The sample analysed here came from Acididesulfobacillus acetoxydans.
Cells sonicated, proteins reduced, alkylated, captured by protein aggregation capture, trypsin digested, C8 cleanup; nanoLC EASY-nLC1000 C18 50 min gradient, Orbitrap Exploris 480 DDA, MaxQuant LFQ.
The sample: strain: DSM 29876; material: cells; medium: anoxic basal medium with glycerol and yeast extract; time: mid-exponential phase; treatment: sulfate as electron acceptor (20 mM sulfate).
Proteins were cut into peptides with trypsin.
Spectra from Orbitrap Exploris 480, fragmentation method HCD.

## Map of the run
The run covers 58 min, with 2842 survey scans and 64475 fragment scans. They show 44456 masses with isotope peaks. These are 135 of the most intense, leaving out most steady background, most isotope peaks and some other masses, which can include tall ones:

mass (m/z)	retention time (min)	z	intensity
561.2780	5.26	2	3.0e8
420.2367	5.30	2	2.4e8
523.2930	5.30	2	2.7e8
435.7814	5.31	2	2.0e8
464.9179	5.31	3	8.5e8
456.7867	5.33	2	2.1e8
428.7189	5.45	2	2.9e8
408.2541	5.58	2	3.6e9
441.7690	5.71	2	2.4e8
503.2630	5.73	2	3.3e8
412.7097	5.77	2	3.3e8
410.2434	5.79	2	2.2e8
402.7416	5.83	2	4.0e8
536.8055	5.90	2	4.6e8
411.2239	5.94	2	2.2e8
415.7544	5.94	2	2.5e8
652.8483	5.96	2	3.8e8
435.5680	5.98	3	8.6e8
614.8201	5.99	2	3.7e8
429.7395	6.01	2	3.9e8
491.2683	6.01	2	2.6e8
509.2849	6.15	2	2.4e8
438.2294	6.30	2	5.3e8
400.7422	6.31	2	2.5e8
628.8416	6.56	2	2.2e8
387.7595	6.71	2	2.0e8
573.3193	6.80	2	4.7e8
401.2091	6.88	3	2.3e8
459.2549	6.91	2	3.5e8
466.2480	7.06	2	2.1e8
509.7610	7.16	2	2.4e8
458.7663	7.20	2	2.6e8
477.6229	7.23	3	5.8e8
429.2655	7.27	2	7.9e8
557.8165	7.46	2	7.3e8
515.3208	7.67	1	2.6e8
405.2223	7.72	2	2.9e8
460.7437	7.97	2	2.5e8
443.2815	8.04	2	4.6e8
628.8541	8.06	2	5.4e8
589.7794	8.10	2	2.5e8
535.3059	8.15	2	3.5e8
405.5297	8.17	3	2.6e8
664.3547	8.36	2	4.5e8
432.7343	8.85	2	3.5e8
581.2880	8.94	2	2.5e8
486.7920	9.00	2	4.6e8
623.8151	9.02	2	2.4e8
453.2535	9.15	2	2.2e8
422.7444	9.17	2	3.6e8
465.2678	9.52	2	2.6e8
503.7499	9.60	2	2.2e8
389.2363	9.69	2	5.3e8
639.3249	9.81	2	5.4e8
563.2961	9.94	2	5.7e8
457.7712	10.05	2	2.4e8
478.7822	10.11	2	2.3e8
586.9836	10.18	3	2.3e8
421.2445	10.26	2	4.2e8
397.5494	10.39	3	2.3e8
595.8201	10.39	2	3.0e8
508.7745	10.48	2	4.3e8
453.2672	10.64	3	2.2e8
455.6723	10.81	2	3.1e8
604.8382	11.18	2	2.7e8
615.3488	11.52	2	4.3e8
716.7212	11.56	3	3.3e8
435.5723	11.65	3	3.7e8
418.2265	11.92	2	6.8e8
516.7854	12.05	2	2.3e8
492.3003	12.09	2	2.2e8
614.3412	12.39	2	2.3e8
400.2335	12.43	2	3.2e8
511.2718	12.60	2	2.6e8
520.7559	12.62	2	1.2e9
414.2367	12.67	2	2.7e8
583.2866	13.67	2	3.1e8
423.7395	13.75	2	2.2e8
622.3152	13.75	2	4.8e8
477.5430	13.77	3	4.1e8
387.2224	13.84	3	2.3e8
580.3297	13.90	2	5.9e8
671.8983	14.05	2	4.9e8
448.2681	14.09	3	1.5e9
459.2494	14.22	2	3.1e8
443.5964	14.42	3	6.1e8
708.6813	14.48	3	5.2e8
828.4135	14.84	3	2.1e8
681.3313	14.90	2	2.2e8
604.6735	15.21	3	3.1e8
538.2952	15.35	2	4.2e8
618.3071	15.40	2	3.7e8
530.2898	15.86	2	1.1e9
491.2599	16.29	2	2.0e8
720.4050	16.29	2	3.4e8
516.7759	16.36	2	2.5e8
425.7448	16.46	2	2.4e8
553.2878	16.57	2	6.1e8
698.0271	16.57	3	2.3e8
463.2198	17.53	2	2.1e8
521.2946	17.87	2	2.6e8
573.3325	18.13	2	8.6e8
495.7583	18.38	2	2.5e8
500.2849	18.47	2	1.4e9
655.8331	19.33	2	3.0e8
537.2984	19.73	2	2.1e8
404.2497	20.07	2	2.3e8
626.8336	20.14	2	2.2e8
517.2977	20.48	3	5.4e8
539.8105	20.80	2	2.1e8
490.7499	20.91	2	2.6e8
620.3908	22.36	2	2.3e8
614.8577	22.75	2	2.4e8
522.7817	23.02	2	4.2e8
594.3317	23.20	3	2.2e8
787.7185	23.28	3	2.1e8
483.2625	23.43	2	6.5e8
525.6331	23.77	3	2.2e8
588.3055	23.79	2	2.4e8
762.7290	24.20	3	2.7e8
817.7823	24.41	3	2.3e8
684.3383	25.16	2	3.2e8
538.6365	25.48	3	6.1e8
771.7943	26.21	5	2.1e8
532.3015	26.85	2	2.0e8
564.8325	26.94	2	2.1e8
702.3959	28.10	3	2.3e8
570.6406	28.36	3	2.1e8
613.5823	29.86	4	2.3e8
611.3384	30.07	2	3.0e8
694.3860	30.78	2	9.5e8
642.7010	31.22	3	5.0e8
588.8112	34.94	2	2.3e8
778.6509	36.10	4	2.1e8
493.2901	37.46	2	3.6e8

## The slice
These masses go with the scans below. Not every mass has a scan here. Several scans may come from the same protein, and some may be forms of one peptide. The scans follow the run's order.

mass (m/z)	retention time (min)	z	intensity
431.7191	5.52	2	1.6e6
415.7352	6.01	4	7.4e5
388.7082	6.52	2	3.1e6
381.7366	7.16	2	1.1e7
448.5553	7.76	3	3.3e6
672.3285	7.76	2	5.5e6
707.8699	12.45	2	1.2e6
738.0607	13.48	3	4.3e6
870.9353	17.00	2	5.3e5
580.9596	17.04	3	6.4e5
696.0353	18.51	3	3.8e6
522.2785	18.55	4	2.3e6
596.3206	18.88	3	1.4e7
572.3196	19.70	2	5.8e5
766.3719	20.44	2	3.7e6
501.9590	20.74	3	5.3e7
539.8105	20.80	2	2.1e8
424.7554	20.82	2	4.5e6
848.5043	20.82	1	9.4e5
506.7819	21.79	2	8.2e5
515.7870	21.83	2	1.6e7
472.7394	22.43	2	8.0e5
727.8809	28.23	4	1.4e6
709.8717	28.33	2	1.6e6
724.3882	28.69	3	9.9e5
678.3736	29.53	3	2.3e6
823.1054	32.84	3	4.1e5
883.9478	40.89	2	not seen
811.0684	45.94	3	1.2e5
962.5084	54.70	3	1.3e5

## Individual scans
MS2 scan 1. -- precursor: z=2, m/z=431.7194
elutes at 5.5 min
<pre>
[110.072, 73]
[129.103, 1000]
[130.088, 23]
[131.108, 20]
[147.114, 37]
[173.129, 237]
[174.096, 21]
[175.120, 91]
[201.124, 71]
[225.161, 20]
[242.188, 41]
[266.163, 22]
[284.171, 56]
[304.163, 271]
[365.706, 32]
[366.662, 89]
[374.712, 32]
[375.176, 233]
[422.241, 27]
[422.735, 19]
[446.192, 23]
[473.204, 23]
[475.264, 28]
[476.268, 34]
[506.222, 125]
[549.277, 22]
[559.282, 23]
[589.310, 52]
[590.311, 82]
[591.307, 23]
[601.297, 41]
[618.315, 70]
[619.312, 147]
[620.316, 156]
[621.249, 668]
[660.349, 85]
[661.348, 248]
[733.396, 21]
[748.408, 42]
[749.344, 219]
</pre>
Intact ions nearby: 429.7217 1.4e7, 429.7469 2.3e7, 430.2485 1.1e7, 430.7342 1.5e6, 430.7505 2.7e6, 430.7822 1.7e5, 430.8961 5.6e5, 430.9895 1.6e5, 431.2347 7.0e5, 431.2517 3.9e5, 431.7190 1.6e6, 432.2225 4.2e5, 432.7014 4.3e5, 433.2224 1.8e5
Sequence: IKDSDER, probability 98%
From: S1 domain profile (DEACI_0540, A0A8S0XAI8)
Peak identities:
- y1, 175.12
- b2-NH3, 225.16
- b2, 242.19
- y2, 304.16
- y6-NH3++, 366.66
- y6++, 375.18
- internal KDSD, 446.19
- y4, 506.22
- y5, 621.25
- y6, 749.34

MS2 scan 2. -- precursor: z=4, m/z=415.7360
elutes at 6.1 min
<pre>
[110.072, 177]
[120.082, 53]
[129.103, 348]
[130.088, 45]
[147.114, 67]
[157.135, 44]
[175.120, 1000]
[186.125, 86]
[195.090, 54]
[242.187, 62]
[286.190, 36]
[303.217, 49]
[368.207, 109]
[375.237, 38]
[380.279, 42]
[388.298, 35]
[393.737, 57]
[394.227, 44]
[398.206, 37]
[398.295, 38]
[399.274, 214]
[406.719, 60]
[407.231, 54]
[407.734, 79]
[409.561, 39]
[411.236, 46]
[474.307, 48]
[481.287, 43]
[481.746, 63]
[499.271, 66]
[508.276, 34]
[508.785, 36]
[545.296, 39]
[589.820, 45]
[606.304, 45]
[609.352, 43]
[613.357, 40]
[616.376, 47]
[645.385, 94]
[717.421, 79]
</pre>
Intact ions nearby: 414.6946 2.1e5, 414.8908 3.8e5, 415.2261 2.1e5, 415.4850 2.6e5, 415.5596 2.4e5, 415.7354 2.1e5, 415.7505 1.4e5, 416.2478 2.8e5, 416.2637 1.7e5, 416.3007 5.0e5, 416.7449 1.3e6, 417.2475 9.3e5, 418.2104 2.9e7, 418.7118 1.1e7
Sequence: no peptide assigned

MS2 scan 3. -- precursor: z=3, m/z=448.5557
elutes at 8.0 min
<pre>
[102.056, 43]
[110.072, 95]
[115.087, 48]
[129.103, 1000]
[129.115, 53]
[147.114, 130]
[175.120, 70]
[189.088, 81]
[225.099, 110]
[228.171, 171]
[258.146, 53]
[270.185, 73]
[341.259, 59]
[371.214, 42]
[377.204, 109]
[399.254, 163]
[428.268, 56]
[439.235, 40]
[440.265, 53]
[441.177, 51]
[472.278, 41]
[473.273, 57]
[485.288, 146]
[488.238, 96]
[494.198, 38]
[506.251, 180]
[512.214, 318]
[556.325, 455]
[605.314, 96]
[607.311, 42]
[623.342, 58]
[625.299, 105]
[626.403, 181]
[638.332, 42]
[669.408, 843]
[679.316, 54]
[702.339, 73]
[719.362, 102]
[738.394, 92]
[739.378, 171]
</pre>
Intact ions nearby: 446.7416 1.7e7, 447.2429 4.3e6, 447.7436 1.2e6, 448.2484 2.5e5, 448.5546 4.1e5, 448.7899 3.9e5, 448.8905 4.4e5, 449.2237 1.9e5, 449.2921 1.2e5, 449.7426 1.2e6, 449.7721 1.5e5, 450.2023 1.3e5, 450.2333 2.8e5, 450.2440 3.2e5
Sequence: SHSEALNVETEK, probability 99%
From: Aspartate-semialdehyde dehydrogenase (asd, A0A8S0WH87)
Peak identities:
- imm E, 102.06
- imm H, 110.07
- y1-H2O, 129.10
- y1, 147.11
- b2, 225.10
- y2-H2O, 258.15
- y3, 377.20
- b4, 441.18
- y4-H2O, 488.24
- b5-H2O, 494.20
- y4, 506.25
- b5, 512.21
- y5, 605.31
- b6, 625.30
- y6-NH3, 702.34
- y6, 719.36
Likely co-fragmented peptide: VKIAGPGVR (2+, m/z 448.79): y1 175.12, b2 228.17, b3 341.26, y4 428.27, y5 485.29, y6 556.33, y7 669.41

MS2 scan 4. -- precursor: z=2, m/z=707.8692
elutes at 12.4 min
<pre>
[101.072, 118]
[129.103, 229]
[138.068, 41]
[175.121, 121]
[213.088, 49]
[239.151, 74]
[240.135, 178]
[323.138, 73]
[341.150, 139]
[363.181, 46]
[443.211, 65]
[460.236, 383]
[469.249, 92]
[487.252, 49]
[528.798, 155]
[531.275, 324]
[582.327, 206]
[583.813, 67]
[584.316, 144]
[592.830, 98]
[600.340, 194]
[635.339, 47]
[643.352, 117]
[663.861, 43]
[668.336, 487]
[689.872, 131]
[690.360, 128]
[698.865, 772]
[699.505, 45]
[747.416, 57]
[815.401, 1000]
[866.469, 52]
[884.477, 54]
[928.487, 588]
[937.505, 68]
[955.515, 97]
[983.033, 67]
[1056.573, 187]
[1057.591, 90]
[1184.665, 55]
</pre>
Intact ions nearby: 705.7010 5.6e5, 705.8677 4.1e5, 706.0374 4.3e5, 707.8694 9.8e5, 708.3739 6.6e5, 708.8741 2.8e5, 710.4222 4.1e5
Sequence: ETQKIFHAPGMR, probability 99%
From: Aspartate-semialdehyde dehydrogenase (asd, A0A8S0WH87)
Peak identities:
- imm Q, 101.07
- y1, 175.12
- b2-H2O, 213.09
- b3-H2O, 341.15
- y3, 363.18
- y4-NH3, 443.21
- y4, 460.24
- b4-H2O, 469.25
- b4, 487.25
- y9++, 528.80
- y5, 531.28
- b5-H2O, 582.33
- y10-NH3++, 584.32
- y10++, 592.83
- b5, 600.34
- y11++, 643.35
- y6, 668.34
- prec-H2O++, 698.87
- b6, 747.42
- y7, 815.40
- b7-H2O, 866.47
- b7, 884.48
- y8, 928.49
- b8-H2O, 937.51
- b8, 955.52
- y9, 1056.57
- y10, 1184.67

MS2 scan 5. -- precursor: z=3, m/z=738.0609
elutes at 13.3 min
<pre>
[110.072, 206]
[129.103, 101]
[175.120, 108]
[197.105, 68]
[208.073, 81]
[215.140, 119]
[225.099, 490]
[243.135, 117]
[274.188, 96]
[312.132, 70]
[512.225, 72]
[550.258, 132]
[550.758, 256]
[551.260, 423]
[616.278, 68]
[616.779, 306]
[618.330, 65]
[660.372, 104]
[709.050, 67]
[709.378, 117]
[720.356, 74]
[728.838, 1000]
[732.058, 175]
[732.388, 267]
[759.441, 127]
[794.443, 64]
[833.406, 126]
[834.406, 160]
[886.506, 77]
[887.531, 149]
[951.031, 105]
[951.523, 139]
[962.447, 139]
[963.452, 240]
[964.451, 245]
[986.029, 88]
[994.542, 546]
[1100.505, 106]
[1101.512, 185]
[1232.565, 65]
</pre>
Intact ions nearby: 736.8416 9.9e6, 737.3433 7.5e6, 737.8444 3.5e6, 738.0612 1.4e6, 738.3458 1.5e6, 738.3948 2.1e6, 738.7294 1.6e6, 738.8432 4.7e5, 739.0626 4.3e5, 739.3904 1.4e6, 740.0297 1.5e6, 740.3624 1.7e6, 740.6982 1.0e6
Sequence: SHSEALNVETEKKVSVAEVR, probability 90%
From: Aspartate-semialdehyde dehydrogenase (asd, A0A8S0WH87)
Peak identities:
- imm H, 110.07
- y1, 175.12
- a2, 197.11
- b2, 225.10
- y2, 274.19
- b3, 312.13
- y6, 660.37
- y19+++, 709.05
- prec-H2O+++, 732.06
- prec-NH3+++, 732.39
- y7, 759.44
- y14++, 794.44
- y16++, 886.51
- y8, 887.53
- y17++, 951.03
- y18-NH3++, 986.03
- y18++, 994.54

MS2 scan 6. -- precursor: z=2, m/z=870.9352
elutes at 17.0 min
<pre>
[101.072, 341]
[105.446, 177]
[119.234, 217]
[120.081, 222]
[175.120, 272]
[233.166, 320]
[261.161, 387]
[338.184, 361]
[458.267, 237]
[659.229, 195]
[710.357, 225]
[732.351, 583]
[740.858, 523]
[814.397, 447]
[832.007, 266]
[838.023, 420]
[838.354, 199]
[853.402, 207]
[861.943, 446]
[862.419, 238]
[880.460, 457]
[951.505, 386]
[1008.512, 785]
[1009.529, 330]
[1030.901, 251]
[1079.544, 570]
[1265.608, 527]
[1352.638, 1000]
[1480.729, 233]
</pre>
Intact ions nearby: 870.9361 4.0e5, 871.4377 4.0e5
Sequence: IFQSGEAGAGLKDEYR, probability 99%
From: Acetyltransferase, ribosomal protein N-acetylase (DEACI_1310, A0A8S0XC02)
Peak identities:
- imm Q, 101.07
- imm F, 120.08
- y1, 175.12
- a2, 233.17
- b2, 261.16
- y2, 338.18
- y5, 710.36
- y14-NH3++, 732.35
- y14++, 740.86
- y15++, 814.40
- prec-H2O++, 861.94
- prec-NH3++, 862.42
- y7, 880.46
- y8, 951.51
- y9, 1008.51
- y10, 1079.54
- y12, 1265.61
- y13, 1352.64
- y14, 1480.73

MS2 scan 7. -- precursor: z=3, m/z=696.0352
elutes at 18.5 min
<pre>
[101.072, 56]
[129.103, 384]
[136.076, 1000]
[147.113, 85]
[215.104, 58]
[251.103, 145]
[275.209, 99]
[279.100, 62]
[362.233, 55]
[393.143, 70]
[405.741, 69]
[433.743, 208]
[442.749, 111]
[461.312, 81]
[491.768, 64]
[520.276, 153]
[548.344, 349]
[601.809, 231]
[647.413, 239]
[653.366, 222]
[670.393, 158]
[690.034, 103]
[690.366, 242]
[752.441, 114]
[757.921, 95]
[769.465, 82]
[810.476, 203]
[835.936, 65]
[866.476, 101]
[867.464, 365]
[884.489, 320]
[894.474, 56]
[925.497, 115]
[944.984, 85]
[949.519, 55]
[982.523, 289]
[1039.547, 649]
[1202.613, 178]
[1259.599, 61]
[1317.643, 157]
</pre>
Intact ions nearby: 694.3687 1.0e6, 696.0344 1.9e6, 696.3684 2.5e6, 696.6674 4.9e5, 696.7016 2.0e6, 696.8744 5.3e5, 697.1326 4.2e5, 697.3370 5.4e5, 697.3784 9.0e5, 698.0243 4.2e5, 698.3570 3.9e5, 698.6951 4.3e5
Sequence: QGIKTAAVDYGGDYVSSVKK, probability 99%
From: Hut operon positive regulatory protein (DEACI_2584, A0A8S0W3V9)
Peak identities:
- a1, 101.07
- y1-H2O, 129.10
- imm Y, 136.08
- y1, 147.11
- internal VD, 215.10
- internal DY-CO, 251.10
- y2, 275.21
- internal DY, 279.10
- internal DYGG, 393.14
- y7++, 405.74
- b9-H2O++, 433.74
- b9++, 442.75
- y4, 461.31
- y9++, 491.77
- y10++, 520.28
- y5, 548.34
- y11++, 601.81
- y6, 647.41
- b7-NH3, 653.37
- b7, 670.39
- prec-H2O+++, 690.03
- prec-NH3+++, 690.37
- b8-NH3, 752.44
- b8, 769.47
- y7, 810.48
- b9-H2O, 866.48
- b9-NH3, 867.46
- b9, 884.49
- y17++, 894.47
- y8, 925.50
- y9, 982.52
- y10, 1039.55
- y11, 1202.61
- b13-NH3, 1259.60
- y12, 1317.64

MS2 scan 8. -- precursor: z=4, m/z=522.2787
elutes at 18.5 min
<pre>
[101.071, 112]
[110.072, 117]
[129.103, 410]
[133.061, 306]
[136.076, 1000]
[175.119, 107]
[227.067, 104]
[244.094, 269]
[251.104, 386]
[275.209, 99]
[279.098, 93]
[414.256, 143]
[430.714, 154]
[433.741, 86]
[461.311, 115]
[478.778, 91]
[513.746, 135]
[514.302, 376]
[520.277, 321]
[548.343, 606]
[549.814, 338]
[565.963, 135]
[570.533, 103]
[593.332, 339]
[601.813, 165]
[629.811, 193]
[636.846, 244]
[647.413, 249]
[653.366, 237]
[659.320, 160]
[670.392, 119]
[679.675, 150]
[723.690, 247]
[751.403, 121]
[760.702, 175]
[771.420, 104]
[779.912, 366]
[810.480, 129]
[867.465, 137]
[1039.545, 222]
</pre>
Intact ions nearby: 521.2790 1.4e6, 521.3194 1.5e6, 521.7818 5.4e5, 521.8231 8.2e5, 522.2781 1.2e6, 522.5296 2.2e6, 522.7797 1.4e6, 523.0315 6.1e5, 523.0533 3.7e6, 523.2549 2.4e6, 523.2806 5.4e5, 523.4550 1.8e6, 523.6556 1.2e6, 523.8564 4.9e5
Same neutral mass as scan 7, in a different charge state and at about the same time. Shared peaks include that scan's y2, y4, y5, y6, y7, y10, y10++ and y11++.
Sequence: QGIKTAAVDYGGDYVSSVKK, probability 90%
From: Hut operon positive regulatory protein (DEACI_2584, A0A8S0W3V9)
Peak identities:
- a1, 101.07
- y1-H2O, 129.10
- imm Y, 136.08
- internal DY-CO, 251.10
- y2, 275.21
- internal DY, 279.10
- b9-H2O++, 433.74
- y4, 461.31
- y10++, 520.28
- y5, 548.34
- y11++, 601.81
- b13-H2O++, 629.81
- y6, 647.41
- b7-NH3, 653.37
- y12++, 659.32
- b7, 670.39
- y7, 810.48
- b9-NH3, 867.47
- y10, 1039.55

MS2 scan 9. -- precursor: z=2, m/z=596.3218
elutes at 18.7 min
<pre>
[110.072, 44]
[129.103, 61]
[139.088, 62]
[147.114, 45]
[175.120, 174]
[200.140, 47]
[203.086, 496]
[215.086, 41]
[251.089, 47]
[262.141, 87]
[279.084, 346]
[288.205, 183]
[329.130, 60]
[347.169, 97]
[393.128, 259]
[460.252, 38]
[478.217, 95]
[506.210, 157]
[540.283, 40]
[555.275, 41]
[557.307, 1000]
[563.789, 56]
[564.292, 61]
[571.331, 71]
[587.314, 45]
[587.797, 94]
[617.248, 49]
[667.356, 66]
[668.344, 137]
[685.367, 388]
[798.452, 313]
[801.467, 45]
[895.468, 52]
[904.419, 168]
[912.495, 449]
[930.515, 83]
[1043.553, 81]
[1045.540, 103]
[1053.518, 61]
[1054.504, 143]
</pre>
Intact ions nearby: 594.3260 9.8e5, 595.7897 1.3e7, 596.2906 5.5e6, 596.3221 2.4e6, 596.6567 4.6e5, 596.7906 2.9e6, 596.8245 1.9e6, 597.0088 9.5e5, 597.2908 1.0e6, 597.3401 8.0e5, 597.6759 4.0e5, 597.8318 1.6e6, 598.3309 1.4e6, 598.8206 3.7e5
Sequence: RLPTVSFEDK, probability 90%
From: S1 domain profile (DEACI_0540, A0A8S0XAI8)
Peak identities:
- y1-H2O, 129.10
- y1, 147.11
- y2, 262.14
- b7, 801.47
- b8-H2O, 912.50
- b8, 930.52
- b9, 1045.54

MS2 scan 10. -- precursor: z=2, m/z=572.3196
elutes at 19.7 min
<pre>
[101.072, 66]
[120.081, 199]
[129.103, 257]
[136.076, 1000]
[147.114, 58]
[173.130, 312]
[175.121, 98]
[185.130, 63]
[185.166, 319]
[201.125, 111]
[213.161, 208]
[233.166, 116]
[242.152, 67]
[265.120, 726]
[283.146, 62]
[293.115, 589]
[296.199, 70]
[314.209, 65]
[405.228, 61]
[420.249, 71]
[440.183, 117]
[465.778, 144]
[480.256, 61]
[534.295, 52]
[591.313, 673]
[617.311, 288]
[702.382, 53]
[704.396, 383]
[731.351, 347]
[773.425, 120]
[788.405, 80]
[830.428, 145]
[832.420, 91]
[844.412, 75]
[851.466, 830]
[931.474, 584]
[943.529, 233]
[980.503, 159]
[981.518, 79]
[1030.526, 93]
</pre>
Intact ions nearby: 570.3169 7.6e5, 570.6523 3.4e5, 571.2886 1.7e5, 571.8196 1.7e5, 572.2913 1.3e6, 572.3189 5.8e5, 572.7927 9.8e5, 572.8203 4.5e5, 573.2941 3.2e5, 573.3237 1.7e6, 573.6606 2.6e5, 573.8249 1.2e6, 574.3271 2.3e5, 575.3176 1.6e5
Sequence: IVTVNPDMVR, probability 95%
From: Acetoacetate metabolism regulatory protein AtoC (DEACI_1948, A0A8S0WNF3)
Peak identities:
- y1, 175.12
- a2, 185.17
- b2, 213.16
- b3-H2O, 296.20
- b3, 314.21
- y3, 405.23
- y5, 617.31
- y6, 731.35
- y7, 830.43
- y8, 931.47
- y9, 1030.53
Likely co-fragmented peptide: YEFIGNSSVK (2+, m/z 572.29): y1 147.11, b2 293.12, y4 420.25, b3 440.18, y5 534.30, y6 591.31, y7 704.40, y8 851.47, y9 980.50

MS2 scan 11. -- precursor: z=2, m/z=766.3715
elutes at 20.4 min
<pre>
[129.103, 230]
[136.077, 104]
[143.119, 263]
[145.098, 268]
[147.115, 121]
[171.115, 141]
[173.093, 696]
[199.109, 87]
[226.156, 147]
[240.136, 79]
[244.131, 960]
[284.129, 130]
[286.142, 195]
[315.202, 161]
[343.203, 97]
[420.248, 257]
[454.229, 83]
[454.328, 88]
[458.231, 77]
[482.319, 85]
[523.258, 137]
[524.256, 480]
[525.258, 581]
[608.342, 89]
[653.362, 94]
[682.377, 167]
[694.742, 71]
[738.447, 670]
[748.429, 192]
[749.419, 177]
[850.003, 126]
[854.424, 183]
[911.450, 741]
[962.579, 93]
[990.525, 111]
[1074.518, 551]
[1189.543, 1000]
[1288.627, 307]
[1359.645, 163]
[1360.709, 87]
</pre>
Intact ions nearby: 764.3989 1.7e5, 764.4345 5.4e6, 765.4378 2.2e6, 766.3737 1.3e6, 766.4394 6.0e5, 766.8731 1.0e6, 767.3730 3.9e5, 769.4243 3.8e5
Sequence: TAAVDYGGDYVSSVK, probability 99%
From: Hut operon positive regulatory protein (DEACI_2584, A0A8S0W3V9)
Peak identities:
- y1-H2O, 129.10
- imm Y, 136.08
- internal AV-CO, 143.12
- a2, 145.10
- y1, 147.12
- internal AV, 171.12
- b2, 173.09
- b3, 244.13
- internal AVD, 286.14
- y3-H2O, 315.20
- b4, 343.20
- y4, 420.25
- b5, 458.23
- y6, 682.38
- y8, 854.42
- y9, 911.45
- y10, 1074.52
- y11, 1189.54
- y12, 1288.63
- y13, 1359.65

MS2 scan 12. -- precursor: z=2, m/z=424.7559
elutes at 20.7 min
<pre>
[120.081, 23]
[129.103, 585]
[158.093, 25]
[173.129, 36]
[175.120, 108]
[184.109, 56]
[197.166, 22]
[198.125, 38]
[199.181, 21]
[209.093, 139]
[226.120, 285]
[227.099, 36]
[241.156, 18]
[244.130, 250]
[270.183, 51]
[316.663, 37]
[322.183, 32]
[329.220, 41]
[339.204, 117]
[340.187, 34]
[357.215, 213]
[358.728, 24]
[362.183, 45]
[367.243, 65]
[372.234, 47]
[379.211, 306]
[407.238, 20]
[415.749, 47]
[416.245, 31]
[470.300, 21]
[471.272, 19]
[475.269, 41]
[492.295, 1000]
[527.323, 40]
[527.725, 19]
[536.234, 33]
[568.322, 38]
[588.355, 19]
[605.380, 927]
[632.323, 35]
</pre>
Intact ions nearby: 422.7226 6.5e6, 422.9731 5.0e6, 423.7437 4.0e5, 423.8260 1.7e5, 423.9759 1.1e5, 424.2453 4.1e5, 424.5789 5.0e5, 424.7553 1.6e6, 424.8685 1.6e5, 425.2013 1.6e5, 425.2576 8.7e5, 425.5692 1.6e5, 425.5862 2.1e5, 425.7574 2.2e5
Sequence: DKIIGFR, probability 99%
From: Thioredoxin (DEACI_2381, A0A8S0WP64)
Peak identities:
- imm F, 120.08
- y1-NH3, 158.09
- y1, 175.12
- b2-H2O, 226.12
- b2, 244.13
- a3, 329.22
- b3-H2O, 339.20
- b3-NH3, 340.19
- b3, 357.22
- y6-NH3++, 358.73
- y3-NH3, 362.18
- y6++, 367.24
- y3, 379.21
- prec-H2O++, 415.75
- prec-NH3++, 416.25
- b4, 470.30
- y4-NH3, 475.27
- y4, 492.30
- b5, 527.32
- y5-NH3, 588.36
- y5, 605.38

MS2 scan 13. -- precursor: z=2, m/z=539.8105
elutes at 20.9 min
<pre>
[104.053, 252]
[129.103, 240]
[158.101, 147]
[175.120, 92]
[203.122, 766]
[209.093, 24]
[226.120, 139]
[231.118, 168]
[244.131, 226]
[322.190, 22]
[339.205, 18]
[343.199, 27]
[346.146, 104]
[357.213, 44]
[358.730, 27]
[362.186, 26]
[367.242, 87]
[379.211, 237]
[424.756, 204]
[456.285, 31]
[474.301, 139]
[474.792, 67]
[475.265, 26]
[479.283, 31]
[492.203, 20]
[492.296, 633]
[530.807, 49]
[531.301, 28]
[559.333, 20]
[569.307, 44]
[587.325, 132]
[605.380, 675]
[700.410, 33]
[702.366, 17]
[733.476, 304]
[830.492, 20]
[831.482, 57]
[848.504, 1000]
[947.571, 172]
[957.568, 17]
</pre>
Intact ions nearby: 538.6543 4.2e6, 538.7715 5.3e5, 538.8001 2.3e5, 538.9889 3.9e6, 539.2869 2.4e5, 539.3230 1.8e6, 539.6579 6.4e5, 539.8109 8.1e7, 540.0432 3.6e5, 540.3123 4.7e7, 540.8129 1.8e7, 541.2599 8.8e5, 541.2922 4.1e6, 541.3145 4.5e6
Compared with scan 12, the neutral mass is about 230.11 Da heavier. The two peak together, so the shorter may have broken off the longer in the ion source. The peaks in common include that scan's y1, y3, y4, y5 and y6++. Moved by the same mass: that scan's b3 to 587.33 (b5 here), b4 to 700.41 (b6 here).
Sequence: MVDKIIGFR, probability 99%
From: Thioredoxin (DEACI_2381, A0A8S0WP64)
Peak identities:
- imm M, 104.05
- y1, 175.12
- a2, 203.12
- b2, 231.12
- internal DK, 244.13
- y2, 322.19
- internal VDK, 343.20
- b3, 346.15
- internal DKI, 357.21
- y6-NH3++, 358.73
- y3-NH3, 362.19
- y6++, 367.24
- y3, 379.21
- y7++, 424.76
- internal VDKI, 456.29
- y4-NH3, 475.27
- y4, 492.30
- prec-H2O++, 530.81
- prec-NH3++, 531.30
- a5, 559.33
- b5, 587.33
- y5, 605.38
- b6, 700.41
- y6, 733.48
- y7-H2O, 830.49
- y7-NH3, 831.48
- y7, 848.50
- y8, 947.57

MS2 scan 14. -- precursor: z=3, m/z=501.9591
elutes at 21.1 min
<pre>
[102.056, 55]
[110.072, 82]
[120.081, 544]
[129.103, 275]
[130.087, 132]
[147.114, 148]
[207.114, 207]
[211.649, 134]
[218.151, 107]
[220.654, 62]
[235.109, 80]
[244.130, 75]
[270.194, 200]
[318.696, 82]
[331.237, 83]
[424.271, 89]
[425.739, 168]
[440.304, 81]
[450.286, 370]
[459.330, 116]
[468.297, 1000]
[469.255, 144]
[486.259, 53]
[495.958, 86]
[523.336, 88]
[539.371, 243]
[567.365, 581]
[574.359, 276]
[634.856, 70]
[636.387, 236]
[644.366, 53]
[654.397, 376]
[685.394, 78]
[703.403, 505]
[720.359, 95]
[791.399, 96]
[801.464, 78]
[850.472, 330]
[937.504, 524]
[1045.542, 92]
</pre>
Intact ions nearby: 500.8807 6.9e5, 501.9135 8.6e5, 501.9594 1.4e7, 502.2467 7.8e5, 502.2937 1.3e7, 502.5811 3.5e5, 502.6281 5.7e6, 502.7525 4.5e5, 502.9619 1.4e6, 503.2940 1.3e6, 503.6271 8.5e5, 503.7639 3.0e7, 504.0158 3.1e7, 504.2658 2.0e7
Relative to scan 9, this peptide measures about 312.23 Da heavier. Recurring here: scan 9's b7, b9 and y1. Shifted by that mass: that scan's y2 to 574.36 (y5 here).
Sequence: RLPTVSFEDKLAK, probability 99%
From: S1 domain profile (DEACI_0540, A0A8S0XAI8)
Peak identities:
- imm E, 102.06
- imm F, 120.08
- y1-H2O, 129.10
- y1-NH3, 130.09
- y1, 147.11
- internal SF-CO, 207.11
- y2, 218.15
- internal SF, 235.11
- internal DK, 244.13
- b2, 270.19
- b6-H2O++, 318.70
- y3, 331.24
- y7++, 425.74
- a4, 440.30
- b4-H2O, 450.29
- y4, 459.33
- b4, 468.30
- y8++, 469.26
- internal EDKL, 486.26
- prec-H2O+++, 495.96
- a5, 539.37
- b5, 567.37
- y5, 574.36
- b11-H2O++, 634.86
- b6-H2O, 636.39
- b6, 654.40
- y6-H2O, 685.39
- y6, 703.40
- b7, 801.46
- y7, 850.47
- y8, 937.50
- b9, 1045.54

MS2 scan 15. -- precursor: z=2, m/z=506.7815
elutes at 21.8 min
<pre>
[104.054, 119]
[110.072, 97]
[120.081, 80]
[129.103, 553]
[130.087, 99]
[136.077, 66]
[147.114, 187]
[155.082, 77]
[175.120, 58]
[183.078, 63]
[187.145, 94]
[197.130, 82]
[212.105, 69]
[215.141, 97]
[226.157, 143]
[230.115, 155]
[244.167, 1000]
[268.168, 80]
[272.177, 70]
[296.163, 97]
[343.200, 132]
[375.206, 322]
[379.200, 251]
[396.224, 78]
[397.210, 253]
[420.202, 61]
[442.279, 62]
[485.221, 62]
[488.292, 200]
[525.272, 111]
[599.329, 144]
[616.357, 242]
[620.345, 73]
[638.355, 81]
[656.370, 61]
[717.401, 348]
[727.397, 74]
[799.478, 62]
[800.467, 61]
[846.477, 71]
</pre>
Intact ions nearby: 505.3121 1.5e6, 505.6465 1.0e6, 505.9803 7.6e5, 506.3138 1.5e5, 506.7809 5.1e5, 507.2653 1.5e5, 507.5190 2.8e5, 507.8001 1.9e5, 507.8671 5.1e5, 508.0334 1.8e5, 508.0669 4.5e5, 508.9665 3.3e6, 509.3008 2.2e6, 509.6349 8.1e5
Sequence: [Glu->pyro-Glu]-EALTQIMPK, probability 75%
From: Hut operon positive regulatory protein (DEACI_2584, A0A8S0W3V9), if the peptide is right
Peak identities:
- imm M, 104.05
- y1-H2O, 129.10
- y1-NH3, 130.09
- y1, 147.11
- a2, 155.08
- b2, 183.08
- internal LT-CO, 187.15
- internal LT-H2O, 197.13
- internal TQ-H2O, 212.11
- internal LT, 215.14
- y2-H2O, 226.16
- internal TQ, 230.12
- y2, 244.17
- a3, 268.17
- b3, 296.16
- internal LTQ, 343.20
- y3, 375.21
- b4-H2O, 379.20
- b4, 397.21
- y4, 488.29
- b5, 525.27
- y5-NH3, 599.33
- y5, 616.36
- b6-H2O, 620.35
- b6, 638.36
- y6, 717.40

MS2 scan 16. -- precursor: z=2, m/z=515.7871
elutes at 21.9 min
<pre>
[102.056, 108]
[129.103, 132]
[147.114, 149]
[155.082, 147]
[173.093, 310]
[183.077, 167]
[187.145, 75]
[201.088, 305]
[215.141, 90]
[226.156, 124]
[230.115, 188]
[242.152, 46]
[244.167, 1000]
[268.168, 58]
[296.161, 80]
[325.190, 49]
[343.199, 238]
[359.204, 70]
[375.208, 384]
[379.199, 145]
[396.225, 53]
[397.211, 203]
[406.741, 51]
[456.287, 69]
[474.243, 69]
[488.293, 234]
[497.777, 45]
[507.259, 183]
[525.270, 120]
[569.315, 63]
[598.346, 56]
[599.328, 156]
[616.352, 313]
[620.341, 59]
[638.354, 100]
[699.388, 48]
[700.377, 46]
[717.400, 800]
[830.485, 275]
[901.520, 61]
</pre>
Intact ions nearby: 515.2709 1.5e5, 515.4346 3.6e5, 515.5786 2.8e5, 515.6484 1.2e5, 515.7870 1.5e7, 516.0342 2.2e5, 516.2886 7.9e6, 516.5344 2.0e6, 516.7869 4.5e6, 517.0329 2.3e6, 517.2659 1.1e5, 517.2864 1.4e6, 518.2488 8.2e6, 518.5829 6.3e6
Sequence: EALTQIMPK, probability 99%
From: Hut operon positive regulatory protein (DEACI_2584, A0A8S0W3V9)
Peak identities:
- a1, 102.06
- y1-H2O, 129.10
- y1, 147.11
- a2, 173.09
- b2-H2O, 183.08
- internal LT-CO, 187.15
- b2, 201.09
- internal LT, 215.14
- y2-H2O, 226.16
- internal TQ, 230.12
- internal QI, 242.15
- y2, 244.17
- b3-H2O, 296.16
- internal LTQ-H2O, 325.19
- internal LTQ, 343.20
- y6++, 359.20
- y3, 375.21
- b4-H2O, 397.21
- y7-H2O++, 406.74
- internal LTQI, 456.29
- internal TQIM, 474.24
- y4, 488.29
- b5-H2O, 525.27
- y5-NH3, 599.33
- y5, 616.35
- b6-H2O, 638.35
- y6-H2O, 699.39
- y6-NH3, 700.38
- y6, 717.40
- y7, 830.49
- y8, 901.52

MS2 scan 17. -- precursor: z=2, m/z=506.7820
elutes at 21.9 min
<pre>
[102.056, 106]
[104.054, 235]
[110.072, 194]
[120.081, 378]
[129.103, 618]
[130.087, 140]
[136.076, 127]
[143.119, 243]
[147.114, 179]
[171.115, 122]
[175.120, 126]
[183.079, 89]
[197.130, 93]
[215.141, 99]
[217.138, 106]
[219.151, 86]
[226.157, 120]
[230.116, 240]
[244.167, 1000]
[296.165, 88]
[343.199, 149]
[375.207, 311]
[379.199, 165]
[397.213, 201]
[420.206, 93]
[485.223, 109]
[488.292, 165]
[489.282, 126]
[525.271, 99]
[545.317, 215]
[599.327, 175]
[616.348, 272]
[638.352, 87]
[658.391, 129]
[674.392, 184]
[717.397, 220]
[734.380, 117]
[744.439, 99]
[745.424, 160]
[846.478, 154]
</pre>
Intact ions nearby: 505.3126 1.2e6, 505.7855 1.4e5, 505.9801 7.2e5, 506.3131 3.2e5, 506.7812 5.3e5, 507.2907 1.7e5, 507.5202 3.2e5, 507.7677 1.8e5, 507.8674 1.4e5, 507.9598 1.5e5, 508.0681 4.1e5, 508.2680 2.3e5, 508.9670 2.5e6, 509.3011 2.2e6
Against scan 16, the neutral mass is about 18.01 Da lighter. The peaks in common include scan 16's y1, y2, y3, y4, y5 and y6. Moved by the same mass: scan 16's b2 to 183.08.
Sequence: [Glu->pyro-Glu]-EALTQIMPK, probability 75%
From: Hut operon positive regulatory protein (DEACI_2584, A0A8S0W3V9), if the peptide is right
Peak identities:
- imm E, 102.06
- imm M, 104.05
- y1-H2O, 129.10
- y1-NH3, 130.09
- y1, 147.11
- b2, 183.08
- internal LT-H2O, 197.13
- internal LT, 215.14
- y2-H2O, 226.16
- internal TQ, 230.12
- y2, 244.17
- b3, 296.17
- internal LTQ, 343.20
- y3, 375.21
- b4-H2O, 379.20
- b4, 397.21
- y4, 488.29
- b5, 525.27
- y5-NH3, 599.33
- y5, 616.35
- b6, 638.35
- y6, 717.40

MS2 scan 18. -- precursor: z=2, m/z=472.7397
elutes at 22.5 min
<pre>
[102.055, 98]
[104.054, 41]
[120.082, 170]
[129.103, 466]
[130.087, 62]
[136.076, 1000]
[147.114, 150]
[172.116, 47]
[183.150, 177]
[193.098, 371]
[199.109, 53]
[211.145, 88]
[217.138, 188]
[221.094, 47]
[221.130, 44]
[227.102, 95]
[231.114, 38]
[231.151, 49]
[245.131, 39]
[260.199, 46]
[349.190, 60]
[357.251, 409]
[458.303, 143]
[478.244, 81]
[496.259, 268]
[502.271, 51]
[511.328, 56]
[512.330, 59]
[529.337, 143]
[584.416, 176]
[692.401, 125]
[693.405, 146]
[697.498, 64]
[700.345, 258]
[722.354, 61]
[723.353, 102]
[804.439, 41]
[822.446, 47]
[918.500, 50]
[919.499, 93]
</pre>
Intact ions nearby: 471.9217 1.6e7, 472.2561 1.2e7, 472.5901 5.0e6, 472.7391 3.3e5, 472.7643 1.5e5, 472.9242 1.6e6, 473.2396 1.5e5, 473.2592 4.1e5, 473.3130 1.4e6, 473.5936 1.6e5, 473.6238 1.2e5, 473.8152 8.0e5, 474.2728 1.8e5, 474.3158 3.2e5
Sequence: none found
Seems to contain ions of: GYKFPEYATPIK (3+, m/z 471.92): y1 147.11, b2 221.09, y2 260.20, b3 349.19, y3 357.25, b4 496.26, y5 529.34, y6 692.40, b6 722.35

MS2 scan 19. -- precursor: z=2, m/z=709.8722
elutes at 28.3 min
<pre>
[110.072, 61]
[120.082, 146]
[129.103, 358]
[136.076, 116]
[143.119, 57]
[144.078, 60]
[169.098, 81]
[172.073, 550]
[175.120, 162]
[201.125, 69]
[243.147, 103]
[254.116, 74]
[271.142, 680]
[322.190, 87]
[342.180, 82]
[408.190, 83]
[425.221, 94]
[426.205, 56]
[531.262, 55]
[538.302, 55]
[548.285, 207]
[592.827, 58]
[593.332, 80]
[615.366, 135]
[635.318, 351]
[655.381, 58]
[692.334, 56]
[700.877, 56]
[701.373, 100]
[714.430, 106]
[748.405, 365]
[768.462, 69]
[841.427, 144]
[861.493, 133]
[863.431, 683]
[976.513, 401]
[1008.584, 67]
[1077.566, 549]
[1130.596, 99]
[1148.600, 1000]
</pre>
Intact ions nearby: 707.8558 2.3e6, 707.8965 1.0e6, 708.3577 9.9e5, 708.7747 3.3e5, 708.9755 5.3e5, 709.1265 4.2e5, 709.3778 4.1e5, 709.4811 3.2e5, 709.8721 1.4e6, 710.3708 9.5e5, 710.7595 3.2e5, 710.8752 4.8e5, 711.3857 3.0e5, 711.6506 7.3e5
Sequence: NGVATIDLSPEFR, probability 99%
From: Sporulation and spore germination (DEACI_1291, A0A8S0Y0U3)
Peak identities:
- imm F, 120.08
- a2, 144.08
- b2, 172.07
- y1, 175.12
- internal LS, 201.13
- a3, 243.15
- b3-NH3, 254.12
- b3, 271.14
- y2, 322.19
- b4, 342.18
- b5-H2O, 425.22
- b5-NH3, 426.21
- y4-NH3, 531.26
- b6-H2O, 538.30
- y4, 548.29
- y5, 635.32
- y6, 748.41
- y7, 863.43
- y8, 976.51
- y9, 1077.57
- y10-H2O, 1130.60
- y10, 1148.60
Likely co-fragmented peptide: LGDKIQLVGDDLFVTNPKR (3+, m/z 710.07): y5 615.37, b6 655.38, y6 714.43, b7 768.46

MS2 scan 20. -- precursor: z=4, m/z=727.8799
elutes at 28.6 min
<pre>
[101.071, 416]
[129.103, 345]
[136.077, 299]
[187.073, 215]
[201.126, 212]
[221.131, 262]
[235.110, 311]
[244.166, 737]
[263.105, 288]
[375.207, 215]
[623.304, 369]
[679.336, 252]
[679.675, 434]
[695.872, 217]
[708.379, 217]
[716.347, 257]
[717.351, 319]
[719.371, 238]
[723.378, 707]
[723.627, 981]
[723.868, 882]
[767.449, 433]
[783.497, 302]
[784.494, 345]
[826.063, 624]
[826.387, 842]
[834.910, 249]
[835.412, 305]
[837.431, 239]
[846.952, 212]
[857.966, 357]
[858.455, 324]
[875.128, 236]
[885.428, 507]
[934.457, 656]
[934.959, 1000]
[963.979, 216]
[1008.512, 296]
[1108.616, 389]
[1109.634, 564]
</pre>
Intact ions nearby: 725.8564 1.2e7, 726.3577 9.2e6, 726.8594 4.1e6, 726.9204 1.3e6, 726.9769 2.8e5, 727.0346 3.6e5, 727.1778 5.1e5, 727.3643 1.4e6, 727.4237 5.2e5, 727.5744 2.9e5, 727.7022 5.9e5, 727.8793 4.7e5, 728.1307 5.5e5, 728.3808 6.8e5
Sequence: EGVIKETHGDEGAVAGATREALTQIMPK, probability 60%
From: Hut operon positive regulatory protein (DEACI_2584, A0A8S0W3V9), if the peptide is right
Peak identities:
- imm Q, 101.07
- y1-H2O, 129.10
- b2, 187.07
- y2, 244.17
- y3, 375.21
- prec-H2O++++, 723.38
- prec-NH3++++, 723.63
- y24+++, 837.43
- y25+++, 875.13
- b9-NH3, 934.46

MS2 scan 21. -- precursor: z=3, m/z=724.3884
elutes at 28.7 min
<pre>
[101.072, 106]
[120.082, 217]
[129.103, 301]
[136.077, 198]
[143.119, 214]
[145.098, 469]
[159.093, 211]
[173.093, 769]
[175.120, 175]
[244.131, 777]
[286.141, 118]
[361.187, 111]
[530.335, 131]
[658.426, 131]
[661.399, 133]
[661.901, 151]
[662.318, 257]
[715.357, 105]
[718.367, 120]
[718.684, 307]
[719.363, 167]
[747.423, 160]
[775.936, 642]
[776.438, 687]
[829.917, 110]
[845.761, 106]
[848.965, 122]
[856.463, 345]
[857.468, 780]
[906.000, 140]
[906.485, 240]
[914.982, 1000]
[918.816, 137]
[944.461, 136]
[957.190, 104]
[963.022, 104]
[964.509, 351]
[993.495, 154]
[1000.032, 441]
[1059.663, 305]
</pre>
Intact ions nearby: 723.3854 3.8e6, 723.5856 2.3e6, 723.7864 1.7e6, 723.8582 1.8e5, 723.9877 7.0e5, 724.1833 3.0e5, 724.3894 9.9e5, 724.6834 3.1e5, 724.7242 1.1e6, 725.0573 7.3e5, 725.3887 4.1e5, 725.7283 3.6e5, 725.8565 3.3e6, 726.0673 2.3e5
Relative to scan 11, this peptide measures about 639.41 Da heavier. Shared peaks include scan 11's b2 and b3. Moved by the same mass: scan 11's y4 to 1059.66 (y9 here).
Sequence: TAAVDYGGDYVSSVKKIIER, probability 99%
From: Hut operon positive regulatory protein (DEACI_2584, A0A8S0W3V9)
Peak identities:
- imm Y, 136.08
- a2, 145.10
- b2, 173.09
- y1, 175.12
- b3, 244.13
- internal AVD, 286.14
- y4, 530.34
- y5, 658.43
- y11++, 661.40
- y11++ 13C, 661.90
- y13++, 747.42
- y14++, 775.94
- y14++ 13C, 776.44
- y15++, 857.47
- y16++, 914.98
- y17++, 964.51
- y18++, 1000.03
- y9, 1059.66

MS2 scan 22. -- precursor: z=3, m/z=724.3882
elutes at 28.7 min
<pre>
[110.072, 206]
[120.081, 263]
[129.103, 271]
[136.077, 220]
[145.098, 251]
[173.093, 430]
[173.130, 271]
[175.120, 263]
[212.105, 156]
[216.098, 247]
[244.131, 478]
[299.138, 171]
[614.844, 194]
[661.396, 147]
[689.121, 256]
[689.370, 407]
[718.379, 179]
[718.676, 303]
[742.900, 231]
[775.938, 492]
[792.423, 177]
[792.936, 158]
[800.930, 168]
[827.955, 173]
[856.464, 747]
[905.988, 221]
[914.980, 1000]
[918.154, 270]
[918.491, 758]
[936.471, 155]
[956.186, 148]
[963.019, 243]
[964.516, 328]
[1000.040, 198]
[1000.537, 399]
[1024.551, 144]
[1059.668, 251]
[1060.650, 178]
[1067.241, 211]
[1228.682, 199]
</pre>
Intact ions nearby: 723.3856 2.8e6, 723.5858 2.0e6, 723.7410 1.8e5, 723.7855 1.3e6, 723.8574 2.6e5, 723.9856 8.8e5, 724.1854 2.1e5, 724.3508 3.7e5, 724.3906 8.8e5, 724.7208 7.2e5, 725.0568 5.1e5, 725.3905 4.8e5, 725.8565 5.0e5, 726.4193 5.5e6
The same precursor as scan 21 and at about the same time. Shared peaks include that scan's b3, y1, y9, y11++, y14++, y16++, y17++ and y18++.
Sequence: TAAVDYGGDYVSSVKKIIER, probability 90%
From: Hut operon positive regulatory protein (DEACI_2584, A0A8S0W3V9)
Peak identities:
- imm Y, 136.08
- a2, 145.10
- b2, 173.09
- y1, 175.12
- b3, 244.13
- y11++, 661.40
- prec-H2O+++, 718.38
- y14++, 775.94
- y16-H2O++, 905.99
- y16++, 914.98
- y17++, 964.52
- y18++, 1000.04
- y18++ 13C, 1000.54
- y9, 1059.67

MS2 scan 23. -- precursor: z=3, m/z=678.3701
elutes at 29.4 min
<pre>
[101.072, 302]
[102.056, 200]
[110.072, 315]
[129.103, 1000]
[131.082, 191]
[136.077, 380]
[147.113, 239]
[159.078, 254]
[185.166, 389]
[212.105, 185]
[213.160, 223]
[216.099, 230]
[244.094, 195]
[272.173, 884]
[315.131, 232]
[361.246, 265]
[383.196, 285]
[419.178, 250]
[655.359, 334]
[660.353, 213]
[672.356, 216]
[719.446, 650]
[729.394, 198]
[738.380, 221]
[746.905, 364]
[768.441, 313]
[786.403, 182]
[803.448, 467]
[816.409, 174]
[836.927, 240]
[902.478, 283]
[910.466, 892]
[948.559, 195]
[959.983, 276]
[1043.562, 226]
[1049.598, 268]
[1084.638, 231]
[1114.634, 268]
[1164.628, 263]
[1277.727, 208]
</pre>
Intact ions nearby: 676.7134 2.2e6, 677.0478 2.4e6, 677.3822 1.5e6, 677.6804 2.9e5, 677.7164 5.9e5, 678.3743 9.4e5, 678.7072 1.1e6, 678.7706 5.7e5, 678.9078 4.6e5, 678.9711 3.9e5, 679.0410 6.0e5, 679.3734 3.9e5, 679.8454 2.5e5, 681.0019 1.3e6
Sequence: QDAILSQLDTTQPLKFSK, probability 99%
From: Sporulation and spore germination (DEACI_1291, A0A8S0Y0U3)
Peak identities:
- a1, 101.07
- y1-H2O, 129.10
- y1, 147.11
- a2, 216.10
- b2, 244.09
- b3, 315.13
- y6, 719.45
- b7-H2O, 738.38
- y13++, 746.91
- y14++, 803.45
- y8, 948.56
- y9, 1049.60
- y10, 1164.63

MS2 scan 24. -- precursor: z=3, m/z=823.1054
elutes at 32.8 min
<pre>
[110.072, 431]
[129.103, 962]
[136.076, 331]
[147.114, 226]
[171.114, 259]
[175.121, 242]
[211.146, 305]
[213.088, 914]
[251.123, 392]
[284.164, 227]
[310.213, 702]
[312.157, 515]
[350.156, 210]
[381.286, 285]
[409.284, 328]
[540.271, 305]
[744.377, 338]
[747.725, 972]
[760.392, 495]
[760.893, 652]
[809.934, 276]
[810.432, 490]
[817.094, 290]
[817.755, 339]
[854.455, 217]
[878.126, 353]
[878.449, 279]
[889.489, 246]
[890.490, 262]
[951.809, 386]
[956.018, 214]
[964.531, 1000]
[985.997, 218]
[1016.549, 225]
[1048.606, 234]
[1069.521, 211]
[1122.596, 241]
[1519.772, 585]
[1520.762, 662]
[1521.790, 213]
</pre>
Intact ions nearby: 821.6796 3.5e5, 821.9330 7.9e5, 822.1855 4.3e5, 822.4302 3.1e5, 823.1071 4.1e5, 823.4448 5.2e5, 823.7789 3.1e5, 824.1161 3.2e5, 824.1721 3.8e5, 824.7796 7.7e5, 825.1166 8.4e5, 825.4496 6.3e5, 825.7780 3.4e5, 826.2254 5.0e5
Sequence: LDPDVPLVVPEVNPEDIRWHK, probability 90%
From: Aspartate-semialdehyde dehydrogenase (asd, A0A8S0WH87)
Peak identities:
- imm H, 110.07
- y1-H2O, 129.10
- y1, 147.11
- internal VPL, 310.21
- internal PDV, 312.16
- internal VPLV, 409.28
- b5, 540.27
- y12++, 760.39
- y12++ 13C, 760.89
- y13++, 809.93
- y13++ 13C, 810.43
- y16-NH3++, 956.02
- y16++, 964.53
- y12, 1519.77

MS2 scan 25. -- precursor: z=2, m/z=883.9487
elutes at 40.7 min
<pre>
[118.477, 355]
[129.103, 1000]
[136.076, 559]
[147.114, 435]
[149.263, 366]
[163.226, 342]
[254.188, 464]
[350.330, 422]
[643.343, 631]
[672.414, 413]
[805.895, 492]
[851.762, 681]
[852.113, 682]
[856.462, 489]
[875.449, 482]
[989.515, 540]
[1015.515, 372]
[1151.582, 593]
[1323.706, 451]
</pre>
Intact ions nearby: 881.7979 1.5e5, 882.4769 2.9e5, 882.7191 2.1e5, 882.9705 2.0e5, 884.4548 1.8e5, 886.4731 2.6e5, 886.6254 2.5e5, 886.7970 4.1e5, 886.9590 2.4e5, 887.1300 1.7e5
Sequence: no confident match

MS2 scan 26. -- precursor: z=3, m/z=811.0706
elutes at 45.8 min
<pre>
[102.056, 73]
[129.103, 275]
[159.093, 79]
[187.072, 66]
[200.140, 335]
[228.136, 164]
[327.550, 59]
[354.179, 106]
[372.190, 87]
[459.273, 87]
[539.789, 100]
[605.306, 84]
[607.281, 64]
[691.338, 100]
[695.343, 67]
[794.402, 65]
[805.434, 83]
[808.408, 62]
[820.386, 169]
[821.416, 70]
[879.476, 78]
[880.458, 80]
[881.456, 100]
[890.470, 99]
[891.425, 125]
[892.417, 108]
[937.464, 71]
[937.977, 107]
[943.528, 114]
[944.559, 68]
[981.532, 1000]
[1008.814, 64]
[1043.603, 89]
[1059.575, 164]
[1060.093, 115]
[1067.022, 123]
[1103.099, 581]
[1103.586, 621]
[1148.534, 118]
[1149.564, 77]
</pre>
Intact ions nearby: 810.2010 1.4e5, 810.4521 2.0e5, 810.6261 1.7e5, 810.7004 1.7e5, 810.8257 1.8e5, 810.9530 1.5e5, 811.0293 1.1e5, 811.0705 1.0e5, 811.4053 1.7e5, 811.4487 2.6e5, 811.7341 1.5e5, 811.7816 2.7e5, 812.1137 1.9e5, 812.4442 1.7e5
Sequence: EGIEELENQLKAWAEGADSVSR, probability 90%
From: Aspartate-semialdehyde dehydrogenase (asd, A0A8S0WH87)
Peak identities:
- a1, 102.06
- imm W, 159.09
- b2, 187.07
- y7, 691.34
- y8, 820.39
- y9, 891.43
- y17++, 937.46
- y11, 1148.53

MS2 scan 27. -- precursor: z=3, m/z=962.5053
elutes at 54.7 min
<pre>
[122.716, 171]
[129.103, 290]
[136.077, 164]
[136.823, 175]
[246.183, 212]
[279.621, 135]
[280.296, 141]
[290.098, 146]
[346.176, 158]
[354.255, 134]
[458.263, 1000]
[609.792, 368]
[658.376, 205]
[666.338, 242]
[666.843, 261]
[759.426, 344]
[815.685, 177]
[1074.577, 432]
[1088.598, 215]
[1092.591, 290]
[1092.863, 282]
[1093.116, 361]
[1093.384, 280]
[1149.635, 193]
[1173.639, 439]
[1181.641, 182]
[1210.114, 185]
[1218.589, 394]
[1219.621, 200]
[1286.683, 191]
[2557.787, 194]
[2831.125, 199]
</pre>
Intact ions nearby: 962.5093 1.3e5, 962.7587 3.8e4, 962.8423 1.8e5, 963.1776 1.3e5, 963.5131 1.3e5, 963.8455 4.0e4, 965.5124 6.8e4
Sequence: SNFKGGSSGELATIYSIVDSLTSLPDVK, probability 60%
From: Sporulation and spore germination (DEACI_1291, A0A8S0Y0U3), if the peptide is right
Peak identities:
- y1-H2O, 129.10
- imm Y, 136.08
- y2, 246.18
- y4, 458.26
- b13-H2O++, 609.79
- y6, 658.38
- b14-H2O++, 666.34
- b14-H2O++ 13C, 666.84
- y7, 759.43
- y10, 1074.58
- y11, 1173.64
- b13-H2O, 1218.59

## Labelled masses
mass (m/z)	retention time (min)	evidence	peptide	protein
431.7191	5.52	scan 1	IKDSDER	S1 domain profile (A0A8S0XAI8)
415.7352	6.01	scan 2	not assigned	-
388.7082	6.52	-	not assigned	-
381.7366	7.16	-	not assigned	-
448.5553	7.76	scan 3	SHSEALNVETEK	asd
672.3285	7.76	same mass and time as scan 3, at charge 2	SHSEALNVETEK	asd
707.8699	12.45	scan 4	ETQKIFHAPGMR	asd
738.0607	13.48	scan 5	SHSEALNVETEKKVSVAEVR	asd
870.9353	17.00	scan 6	IFQSGEAGAGLKDEYR	Acetyltransferase, ribosomal protein N-acetylase (A0A8S0XC02)
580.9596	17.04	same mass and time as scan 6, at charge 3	IFQSGEAGAGLKDEYR	Acetyltransferase, ribosomal protein N-acetylase (A0A8S0XC02)
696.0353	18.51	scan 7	QGIKTAAVDYGGDYVSSVKK	Hut operon positive regulatory protein (A0A8S0W3V9)
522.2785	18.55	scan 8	QGIKTAAVDYGGDYVSSVKK	Hut operon positive regulatory protein (A0A8S0W3V9)
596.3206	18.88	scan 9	RLPTVSFEDK	S1 domain profile (A0A8S0XAI8)
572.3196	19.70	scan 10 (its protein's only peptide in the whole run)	IVTVNPDMVR	Acetoacetate metabolism regulatory protein AtoC (A0A8S0WNF3) (rests on one peptide)
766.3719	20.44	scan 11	TAAVDYGGDYVSSVK	Hut operon positive regulatory protein (A0A8S0W3V9)
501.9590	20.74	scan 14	RLPTVSFEDKLAK	S1 domain profile (A0A8S0XAI8)
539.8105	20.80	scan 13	MVDKIIGFR	Thioredoxin (A0A8S0WP64)
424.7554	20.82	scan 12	DKIIGFR	Thioredoxin (A0A8S0WP64)
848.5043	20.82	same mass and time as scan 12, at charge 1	DKIIGFR	Thioredoxin (A0A8S0WP64)
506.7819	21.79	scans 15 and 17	[Glu->pyro-Glu]-EALTQIMPK (uncertain)	Hut operon positive regulatory protein (A0A8S0W3V9), if the peptide is right
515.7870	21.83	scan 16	EALTQIMPK	Hut operon positive regulatory protein (A0A8S0W3V9)
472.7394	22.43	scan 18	not assigned	-
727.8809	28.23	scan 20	EGVIKETHGDEGAVAGATREALTQIMPK (uncertain)	Hut operon positive regulatory protein (A0A8S0W3V9), if the peptide is right
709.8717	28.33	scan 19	NGVATIDLSPEFR	Sporulation and spore germination (A0A8S0Y0U3)
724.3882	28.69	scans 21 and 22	TAAVDYGGDYVSSVKKIIER	Hut operon positive regulatory protein (A0A8S0W3V9)
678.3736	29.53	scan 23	QDAILSQLDTTQPLKFSK	Sporulation and spore germination (A0A8S0Y0U3)
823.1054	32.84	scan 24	LDPDVPLVVPEVNPEDIRWHK	asd
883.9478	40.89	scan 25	not assigned	-
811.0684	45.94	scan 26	EGIEELENQLKAWAEGADSVSR	asd
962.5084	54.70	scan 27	SNFKGGSSGELATIYSIVDSLTSLPDVK (uncertain)	Sporulation and spore germination (A0A8S0Y0U3), if the peptide is right

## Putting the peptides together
- Scans 1, 9 and 14: 3 peptides of S1 domain profile (DEACI_0540, A0A8S0XAI8). These scans cover residues 87-99 and 101-107 of its 127 residues.
- Scans 3, 4, 5, 24 and 26: 5 peptides of Aspartate-semialdehyde dehydrogenase (asd, A0A8S0WH87). These scans cover residues 98-118, 161-182, 214-225 and 238-257 of its 330 residues.
- Scans 7, 8, 11, 16, 21 and 22: 4 peptides of Hut operon positive regulatory protein (DEACI_2584, A0A8S0W3V9). These scans cover residues 34-57 and 84-92 of its 141 residues. Scans 15, 17 and 20 may belong here too.
- Scans 12 and 13: 2 peptides of Thioredoxin (DEACI_2381, A0A8S0WP64). These scans cover residues 88-96 of its 109 residues.
- Scans 19 and 23: 2 peptides of Sporulation and spore germination (DEACI_1291, A0A8S0Y0U3). These scans cover residues 126-138 and 177-194 of its 199 residues. Scan 27 may belong here too.